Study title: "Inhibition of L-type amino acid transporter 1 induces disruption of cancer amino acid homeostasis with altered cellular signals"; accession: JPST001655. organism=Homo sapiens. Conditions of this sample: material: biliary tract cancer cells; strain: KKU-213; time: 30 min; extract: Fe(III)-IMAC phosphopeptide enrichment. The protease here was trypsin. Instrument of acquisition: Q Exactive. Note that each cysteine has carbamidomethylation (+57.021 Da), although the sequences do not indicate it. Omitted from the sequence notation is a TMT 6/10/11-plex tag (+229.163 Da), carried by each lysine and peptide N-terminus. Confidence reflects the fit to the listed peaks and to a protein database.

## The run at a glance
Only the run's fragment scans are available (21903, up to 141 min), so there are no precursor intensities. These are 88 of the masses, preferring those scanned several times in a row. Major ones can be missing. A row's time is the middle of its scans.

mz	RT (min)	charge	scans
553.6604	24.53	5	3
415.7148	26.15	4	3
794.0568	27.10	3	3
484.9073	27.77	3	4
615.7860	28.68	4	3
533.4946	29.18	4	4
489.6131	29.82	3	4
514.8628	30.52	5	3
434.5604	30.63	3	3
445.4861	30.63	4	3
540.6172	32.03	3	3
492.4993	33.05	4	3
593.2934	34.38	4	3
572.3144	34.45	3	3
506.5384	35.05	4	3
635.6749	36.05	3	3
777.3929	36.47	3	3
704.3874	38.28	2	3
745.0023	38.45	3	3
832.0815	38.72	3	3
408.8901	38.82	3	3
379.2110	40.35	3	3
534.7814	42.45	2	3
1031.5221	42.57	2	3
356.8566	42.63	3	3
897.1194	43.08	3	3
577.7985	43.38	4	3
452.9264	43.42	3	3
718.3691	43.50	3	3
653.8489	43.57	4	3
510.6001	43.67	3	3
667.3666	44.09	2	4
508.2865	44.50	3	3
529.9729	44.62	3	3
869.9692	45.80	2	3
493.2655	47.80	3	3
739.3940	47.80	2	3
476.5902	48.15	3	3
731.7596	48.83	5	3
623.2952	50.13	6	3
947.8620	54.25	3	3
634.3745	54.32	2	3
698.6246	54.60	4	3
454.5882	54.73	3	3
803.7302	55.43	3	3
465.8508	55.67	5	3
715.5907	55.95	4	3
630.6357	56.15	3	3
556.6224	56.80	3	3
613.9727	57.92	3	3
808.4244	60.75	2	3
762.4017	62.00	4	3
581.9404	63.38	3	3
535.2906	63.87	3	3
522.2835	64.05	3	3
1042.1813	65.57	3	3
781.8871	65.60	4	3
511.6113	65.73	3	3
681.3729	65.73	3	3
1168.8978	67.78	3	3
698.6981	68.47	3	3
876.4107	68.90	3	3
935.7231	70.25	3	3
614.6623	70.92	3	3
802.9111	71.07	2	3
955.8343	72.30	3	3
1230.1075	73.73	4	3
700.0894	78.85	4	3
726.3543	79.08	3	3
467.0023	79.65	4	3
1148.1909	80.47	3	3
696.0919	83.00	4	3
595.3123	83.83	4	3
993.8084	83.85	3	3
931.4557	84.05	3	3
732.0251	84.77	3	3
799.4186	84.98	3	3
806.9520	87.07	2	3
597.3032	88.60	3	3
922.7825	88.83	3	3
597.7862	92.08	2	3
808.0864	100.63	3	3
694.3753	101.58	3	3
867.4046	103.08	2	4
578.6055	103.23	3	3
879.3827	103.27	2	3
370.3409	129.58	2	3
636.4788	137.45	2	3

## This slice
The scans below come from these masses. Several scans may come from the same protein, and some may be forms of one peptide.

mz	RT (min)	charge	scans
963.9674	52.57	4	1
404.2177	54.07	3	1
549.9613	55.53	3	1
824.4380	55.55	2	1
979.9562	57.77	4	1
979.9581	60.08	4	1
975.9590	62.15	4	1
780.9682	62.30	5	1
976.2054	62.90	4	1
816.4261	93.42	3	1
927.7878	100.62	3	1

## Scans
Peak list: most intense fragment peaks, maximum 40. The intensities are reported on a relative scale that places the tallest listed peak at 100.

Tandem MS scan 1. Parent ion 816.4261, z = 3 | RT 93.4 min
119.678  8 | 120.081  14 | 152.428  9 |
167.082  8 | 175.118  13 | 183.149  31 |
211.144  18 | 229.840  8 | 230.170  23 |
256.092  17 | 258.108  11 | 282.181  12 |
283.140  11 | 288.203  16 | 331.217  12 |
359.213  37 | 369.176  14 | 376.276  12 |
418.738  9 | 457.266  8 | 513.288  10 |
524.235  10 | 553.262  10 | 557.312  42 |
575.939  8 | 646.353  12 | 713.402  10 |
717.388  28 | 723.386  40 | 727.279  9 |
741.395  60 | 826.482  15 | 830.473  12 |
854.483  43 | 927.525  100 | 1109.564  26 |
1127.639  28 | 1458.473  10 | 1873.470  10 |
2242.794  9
Top hit: EPTPSIAS(ph)DISLPIATQELR - firm
Explained peaks:
m/z 175.118: y1
m/z 288.203: y2
m/z 646.353: y5
m/z 717.388: y6
m/z 830.473: y7
m/z 927.525: y8
m/z 1127.639: y10
m/z 359.213: b1
m/z 557.312: b3
m/z 741.395: b5
m/z 854.483: b6
m/z 723.386: b5-18
m/z 1109.564: b9-98
m/z 331.217: a1
m/z 713.402: a5
m/z 826.482: a6
m/z 183.149: internal-LP-28
m/z 211.144: internal-LP
m/z 258.108: internal-QE
m/z 282.181: internal-PIA
m/z 230.170: intact tag

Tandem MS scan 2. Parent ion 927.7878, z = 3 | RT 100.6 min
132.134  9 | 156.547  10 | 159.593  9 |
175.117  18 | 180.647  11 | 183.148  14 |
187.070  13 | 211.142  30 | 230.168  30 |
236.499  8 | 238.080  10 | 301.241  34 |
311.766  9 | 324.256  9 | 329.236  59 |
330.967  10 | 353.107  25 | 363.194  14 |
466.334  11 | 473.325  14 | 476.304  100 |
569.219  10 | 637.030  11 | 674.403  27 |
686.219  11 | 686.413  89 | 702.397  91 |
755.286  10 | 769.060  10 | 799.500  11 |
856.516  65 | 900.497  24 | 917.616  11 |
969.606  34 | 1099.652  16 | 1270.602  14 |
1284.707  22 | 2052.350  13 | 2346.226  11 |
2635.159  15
Top hit: VFPEPTES(ph)GDEGEELGLPLLSTR - good
Explained peaks:
m/z 175.117: y1
m/z 363.194: y3
m/z 686.413: y6
m/z 799.500: y7
m/z 856.516: y8
m/z 969.606: y9
m/z 1284.707: y12
m/z 329.236: b1
m/z 476.304: b2
m/z 702.397: b4
m/z 900.497: b6
m/z 1270.602: b10-98
m/z 301.241: a1
m/z 674.403: a4
m/z 183.148: internal-LP-28
m/z 187.070: internal-EG
m/z 211.142: internal-LP
m/z 230.168: intact tag

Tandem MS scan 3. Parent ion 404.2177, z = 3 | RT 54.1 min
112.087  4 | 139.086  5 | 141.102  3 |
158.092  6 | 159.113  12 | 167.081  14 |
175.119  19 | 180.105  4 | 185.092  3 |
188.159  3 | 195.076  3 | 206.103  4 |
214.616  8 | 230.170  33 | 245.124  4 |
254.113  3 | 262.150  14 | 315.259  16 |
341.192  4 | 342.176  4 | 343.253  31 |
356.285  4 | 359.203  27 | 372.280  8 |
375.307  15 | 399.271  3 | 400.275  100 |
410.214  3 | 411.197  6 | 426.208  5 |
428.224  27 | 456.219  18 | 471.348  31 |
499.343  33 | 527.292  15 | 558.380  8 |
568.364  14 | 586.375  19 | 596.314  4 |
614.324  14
Top hit: LGVSVS(ph)PSR - firm
Explained peaks:
m/z 175.119: y1
m/z 262.150: y2
m/z 359.203: y3
m/z 180.105: y3^2
m/z 343.253: b1
m/z 400.275: b2
m/z 499.343: b3
m/z 586.375: b4
m/z 158.092: y1-17
m/z 245.124: y2-17
m/z 341.192: y3-18
m/z 342.176: y3-17
m/z 428.224: y4-98
m/z 214.616: y4-98^2
m/z 527.292: y5-98
m/z 614.324: y6-98
m/z 568.364: b4-18
m/z 315.259: a1
m/z 372.280: a2
m/z 471.348: a3
m/z 558.380: a4
m/z 167.081: internal-PS-18
m/z 185.092: internal-PS
m/z 112.087: Imm-R-17
m/z 230.170: intact tag

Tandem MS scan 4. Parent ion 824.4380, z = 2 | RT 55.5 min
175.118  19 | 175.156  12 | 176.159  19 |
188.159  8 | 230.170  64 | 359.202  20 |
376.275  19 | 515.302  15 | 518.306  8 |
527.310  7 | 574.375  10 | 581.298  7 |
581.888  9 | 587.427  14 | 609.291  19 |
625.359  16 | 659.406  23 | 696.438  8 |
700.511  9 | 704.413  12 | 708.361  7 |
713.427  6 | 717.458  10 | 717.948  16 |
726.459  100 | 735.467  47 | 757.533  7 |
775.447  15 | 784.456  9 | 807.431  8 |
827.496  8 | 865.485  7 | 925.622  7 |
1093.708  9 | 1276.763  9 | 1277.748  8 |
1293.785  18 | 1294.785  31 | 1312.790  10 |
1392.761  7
Top hit: KLGVS(ph)VS(ph)PSR - good
Explained peaks:
m/z 175.118: y1
m/z 359.202: y3
m/z 587.427: b1
m/z 700.511: b2
m/z 757.533: b3
m/z 925.622: b5-98
m/z 775.447: parent-98^2
m/z 230.170: intact tag

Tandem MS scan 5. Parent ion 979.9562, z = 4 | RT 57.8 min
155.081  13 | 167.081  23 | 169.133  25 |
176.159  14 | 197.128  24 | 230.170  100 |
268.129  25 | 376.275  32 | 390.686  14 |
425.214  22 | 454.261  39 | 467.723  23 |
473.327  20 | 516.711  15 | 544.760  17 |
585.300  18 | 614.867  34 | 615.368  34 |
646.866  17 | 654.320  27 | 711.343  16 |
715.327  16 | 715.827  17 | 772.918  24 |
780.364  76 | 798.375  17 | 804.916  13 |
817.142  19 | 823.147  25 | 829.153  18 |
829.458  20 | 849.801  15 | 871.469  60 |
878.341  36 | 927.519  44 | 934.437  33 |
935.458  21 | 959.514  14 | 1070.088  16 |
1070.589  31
Top hit: SHMS(ph)GS(ph)PGPGGSNTAPSTPVIGGSDKPGM(ox)EEK - speculative; alternatively SHMS(ph)GSPGPGGSNTAPST(ph)PVIGGSDKPGM(ox)EEK - speculative; alternatively SHMSGS(ph)PGPGGSNTAPST(ph)PVIGGSDKPGM(ox)EEK - speculative; alternatively SHMS(ph)GSPGPGGS(ph)NTAPSTPVIGGSDKPGM(ox)EEK - speculative
The fragments leave the site open.
Explained peaks for the first candidate:
m/z 376.275: y1
m/z 646.866: y7^2
m/z 804.916: y11^2
m/z 959.514: y14^2
m/z 454.261: b2
m/z 585.300: b3
m/z 871.469: y6-64
m/z 614.867: y7-64^2
m/z 772.918: y11-64^2
m/z 927.519: y14-64^2
m/z 654.320: b4-98
m/z 711.343: b5-98
m/z 878.341: b6-98
m/z 516.711: b8-98^2
m/z 230.170: intact tag
m/z 615.368: y7-64^2 isotope

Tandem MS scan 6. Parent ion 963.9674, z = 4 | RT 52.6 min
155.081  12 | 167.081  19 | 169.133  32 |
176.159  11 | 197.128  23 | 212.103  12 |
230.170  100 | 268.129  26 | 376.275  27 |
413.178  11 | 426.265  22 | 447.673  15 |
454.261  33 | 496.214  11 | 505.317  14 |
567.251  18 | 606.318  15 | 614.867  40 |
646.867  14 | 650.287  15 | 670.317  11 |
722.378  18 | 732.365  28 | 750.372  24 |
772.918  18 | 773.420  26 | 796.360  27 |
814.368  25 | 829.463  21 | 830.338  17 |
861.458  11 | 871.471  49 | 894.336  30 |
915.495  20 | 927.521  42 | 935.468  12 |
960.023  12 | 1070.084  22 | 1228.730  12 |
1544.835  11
Top hit: SHM(ox)S(ph)GSPGPGGSNTAPSTPVIGGSDKPGM(ox)EEK - tentative; alternatively SHM(ox)SGS(ph)PGPGGSNTAPSTPVIGGSDKPGM(ox)EEK - speculative
The fragments leave the site open.
Explained peaks for the first candidate:
m/z 376.275: y1
m/z 505.317: y2
m/z 935.468: y6
m/z 646.867: y7^2
m/z 861.458: y12^2
m/z 454.261: b2
m/z 871.471: y6-64
m/z 1228.730: y7-64
m/z 614.867: y7-64^2
m/z 1544.835: y11-64
m/z 829.463: y12-64^2
m/z 670.317: b4-98
m/z 814.368: b6-98
m/z 894.336: b6-18
m/z 447.673: b6-18^2
m/z 426.265: a2
m/z 212.103: internal-GPG
m/z 413.178: internal-PGGSN
m/z 230.170: intact tag

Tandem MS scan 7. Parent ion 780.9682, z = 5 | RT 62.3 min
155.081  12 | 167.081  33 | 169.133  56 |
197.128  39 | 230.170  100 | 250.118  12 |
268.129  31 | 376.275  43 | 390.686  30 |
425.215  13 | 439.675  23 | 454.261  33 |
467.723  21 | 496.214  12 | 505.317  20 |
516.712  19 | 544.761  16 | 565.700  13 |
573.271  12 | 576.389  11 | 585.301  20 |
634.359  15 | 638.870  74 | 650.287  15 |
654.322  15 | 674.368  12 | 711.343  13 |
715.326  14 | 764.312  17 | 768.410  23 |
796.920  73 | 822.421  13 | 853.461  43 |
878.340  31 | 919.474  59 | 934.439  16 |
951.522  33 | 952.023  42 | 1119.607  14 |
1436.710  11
Top hit: SHMS(ph)GS(ph)PGPGGSNTAPSTPVIGGSDKPGMEEK - firm
Explained peaks:
m/z 376.275: y1
m/z 505.317: y2
m/z 634.359: y3
m/z 822.421: y5
m/z 919.474: y6
m/z 638.870: y7^2
m/z 768.410: y10^2
m/z 796.920: y11^2
m/z 853.461: y12^2
m/z 951.522: y14^2
m/z 454.261: b2
m/z 585.301: b3
m/z 565.700: b8^2
m/z 654.322: b4-98
m/z 711.343: b5-98
m/z 878.340: b6-98
m/z 439.675: b6-98^2
m/z 516.712: b8-98^2
m/z 155.081: internal-PG
m/z 169.133: internal-PV-28
m/z 197.128: internal-PV
m/z 230.170: intact tag
m/z 952.023: y14^2 isotope

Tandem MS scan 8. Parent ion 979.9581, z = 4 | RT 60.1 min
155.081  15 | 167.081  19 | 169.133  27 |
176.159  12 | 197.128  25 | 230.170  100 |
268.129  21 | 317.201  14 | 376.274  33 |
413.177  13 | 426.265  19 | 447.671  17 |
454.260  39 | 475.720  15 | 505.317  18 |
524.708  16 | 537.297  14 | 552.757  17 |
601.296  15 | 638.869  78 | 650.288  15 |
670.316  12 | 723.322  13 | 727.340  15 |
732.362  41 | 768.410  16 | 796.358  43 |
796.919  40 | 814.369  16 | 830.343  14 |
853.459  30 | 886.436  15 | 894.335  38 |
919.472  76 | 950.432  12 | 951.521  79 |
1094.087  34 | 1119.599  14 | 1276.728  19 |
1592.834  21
Compared with scan 7, the neutral mass is about 16.00 Da heavier. Shared peaks include scan 7's y1, y2, y6, y7^2, y10^2, y11^2, y12^2 and y14^2. Shifted by that mass: scan 7's b3 to 601.296.
Top hit: SHM(ox)S(ph)GS(ph)PGPGGSNTAPSTPVIGGSDKPGMEEK - good
Explained peaks:
m/z 376.274: y1
m/z 505.317: y2
m/z 919.472: y6
m/z 1276.728: y7
m/z 638.869: y7^2
m/z 768.410: y10^2
m/z 1592.834: y11
m/z 796.919: y11^2
m/z 853.459: y12^2
m/z 951.521: y14^2
m/z 1094.087: y17^2
m/z 317.201: b1
m/z 454.260: b2
m/z 601.296: b3
m/z 537.297: b3-64
m/z 670.316: b4-98
m/z 727.340: b5-98
m/z 894.335: b6-98
m/z 447.671: b6-98^2
m/z 524.708: b8-98^2
m/z 426.265: a2
m/z 155.081: internal-PG
m/z 169.133: internal-PV-28
m/z 197.128: internal-PV
m/z 413.177: internal-PGGSN
m/z 230.170: intact tag

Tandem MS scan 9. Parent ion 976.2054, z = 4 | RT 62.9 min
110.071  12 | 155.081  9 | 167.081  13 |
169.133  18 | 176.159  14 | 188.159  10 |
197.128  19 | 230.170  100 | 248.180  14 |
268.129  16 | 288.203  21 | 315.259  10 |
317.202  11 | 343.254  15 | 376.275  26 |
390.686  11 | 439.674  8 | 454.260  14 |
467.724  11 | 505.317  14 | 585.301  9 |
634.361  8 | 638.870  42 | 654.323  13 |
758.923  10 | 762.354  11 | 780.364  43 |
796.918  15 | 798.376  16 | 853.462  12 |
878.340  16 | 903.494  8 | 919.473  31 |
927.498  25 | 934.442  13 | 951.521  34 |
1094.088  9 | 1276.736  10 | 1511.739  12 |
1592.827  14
Top hit: SHMS(ph)GS(ph)PGPGGSNTAPSTPVIGGSDKPGMEEK isolated at M+1 - tentative; alternatively SHMS(ph)GSPGPGGS(ph)NTAPSTPVIGGSDKPGMEEK isolated at M+1 - speculative; alternatively SHMS(ph)GSPGPGGS(ph)N(deam)TAPSTPVIGGSDKPGMEEK - speculative; alternatively SHMSGS(ph)PGPGGS(ph)NTAPSTPVIGGSDKPGMEEK isolated at M+1 - speculative
Explained peaks for the first candidate:
m/z 376.275: y1
m/z 505.317: y2
m/z 634.361: y3
m/z 919.473: y6
m/z 1276.736: y7
m/z 638.870: y7^2
m/z 1592.827: y11
m/z 796.918: y11^2
m/z 853.462: y12^2
m/z 951.521: y14^2
m/z 1094.088: y17^2
m/z 317.202: b1
m/z 454.260: b2
m/z 585.301: b3
m/z 654.323: b4-98
m/z 878.340: b6-98
m/z 439.674: b6-98^2
m/z 155.081: internal-PG
m/z 169.133: internal-PV-28
m/z 197.128: internal-PV
m/z 110.071: Imm-H
m/z 230.170: intact tag

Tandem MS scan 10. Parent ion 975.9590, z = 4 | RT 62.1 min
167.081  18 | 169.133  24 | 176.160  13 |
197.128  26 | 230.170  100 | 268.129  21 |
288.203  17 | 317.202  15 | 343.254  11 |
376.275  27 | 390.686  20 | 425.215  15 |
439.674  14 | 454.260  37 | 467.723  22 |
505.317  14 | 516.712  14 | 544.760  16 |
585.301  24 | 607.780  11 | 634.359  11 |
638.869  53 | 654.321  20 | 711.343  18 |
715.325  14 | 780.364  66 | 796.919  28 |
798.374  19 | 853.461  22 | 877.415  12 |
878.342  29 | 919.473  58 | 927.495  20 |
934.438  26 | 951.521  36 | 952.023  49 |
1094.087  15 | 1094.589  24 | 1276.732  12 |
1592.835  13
Same neutral mass as scan 7, at another charge and at about the same time. The peaks in common include scan 7's y1, y2, y3, y6, y7^2, y11^2, y12^2 and y14^2.
Top hit: SHMS(ph)GS(ph)PGPGGSNTAPSTPVIGGSDKPGMEEK - good
Explained peaks:
m/z 376.275: y1
m/z 505.317: y2
m/z 634.359: y3
m/z 919.473: y6
m/z 1276.732: y7
m/z 638.869: y7^2
m/z 1592.835: y11
m/z 796.919: y11^2
m/z 853.461: y12^2
m/z 951.521: y14^2
m/z 1094.087: y17^2
m/z 317.202: b1
m/z 454.260: b2
m/z 585.301: b3
m/z 654.321: b4-98
m/z 711.343: b5-98
m/z 878.342: b6-98
m/z 439.674: b6-98^2
m/z 516.712: b8-98^2
m/z 169.133: internal-PV-28
m/z 197.128: internal-PV
m/z 230.170: intact tag
m/z 952.023: y14^2 isotope
m/z 1094.589: y17^2 isotope

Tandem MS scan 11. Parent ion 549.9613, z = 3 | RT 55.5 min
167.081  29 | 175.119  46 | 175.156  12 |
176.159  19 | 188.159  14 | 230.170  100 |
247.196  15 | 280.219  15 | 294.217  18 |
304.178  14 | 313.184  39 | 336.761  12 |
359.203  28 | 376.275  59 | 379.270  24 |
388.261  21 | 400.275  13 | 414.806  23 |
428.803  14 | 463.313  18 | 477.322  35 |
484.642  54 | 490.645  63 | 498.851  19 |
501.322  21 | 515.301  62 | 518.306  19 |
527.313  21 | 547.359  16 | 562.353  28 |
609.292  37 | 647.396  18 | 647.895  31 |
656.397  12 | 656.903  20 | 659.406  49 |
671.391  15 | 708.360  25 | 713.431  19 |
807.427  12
Top hit: KLGVS(ph)VS(ph)PSR - good
Explained peaks:
m/z 175.119: y1
m/z 359.203: y3
m/z 294.217: b1^2
m/z 379.270: b3^2
m/z 428.803: b4^2
m/z 463.313: b5-98^2
m/z 230.170: intact tag

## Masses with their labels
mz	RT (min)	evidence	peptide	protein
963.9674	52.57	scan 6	SHM(ox)S(ph)GSPGPGGSNTAPSTPVIGGSDKPGM(ox)EEK (site uncertain)	ESYT2
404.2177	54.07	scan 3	LGVSVS(ph)PSR	ZC3H18
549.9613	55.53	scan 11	KLGVS(ph)VS(ph)PSR	ZC3H18
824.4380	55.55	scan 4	KLGVS(ph)VS(ph)PSR	ZC3H18
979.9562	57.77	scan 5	SHMS(ph)GS(ph)PGPGGSNTAPSTPVIGGSDKPGM(ox)EEK (only a guess)	ESYT2, if the peptide is right
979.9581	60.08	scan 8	SHM(ox)S(ph)GS(ph)PGPGGSNTAPSTPVIGGSDKPGMEEK	ESYT2
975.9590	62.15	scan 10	SHMS(ph)GS(ph)PGPGGSNTAPSTPVIGGSDKPGMEEK	ESYT2
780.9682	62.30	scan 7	SHMS(ph)GS(ph)PGPGGSNTAPSTPVIGGSDKPGMEEK	ESYT2
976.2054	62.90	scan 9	SHMS(ph)GS(ph)PGPGGSNTAPSTPVIGGSDKPGMEEK isolated at M+1 (only a guess)	ESYT2, if the peptide is right
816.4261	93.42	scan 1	EPTPSIAS(ph)DISLPIATQELR	ESYT2
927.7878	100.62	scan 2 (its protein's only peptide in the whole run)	VFPEPTES(ph)GDEGEELGLPLLSTR	WRAP53 (rests on one peptide)

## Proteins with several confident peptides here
- Scans 1, 6, 7, 8 and 10: 2 peptides of Extended synaptotagmin-2 (ESYT2, A0FGR8). These scans cover residues 688-719 and 751-770 of its 921 residues. Scans 5 and 9 may belong here too.
- Scans 3, 4 and 11: 2 peptides of Zinc finger CCCH domain-containing protein 18 (ZC3H18, Q86VM9). These scans cover residues 528-537 of its 953 residues.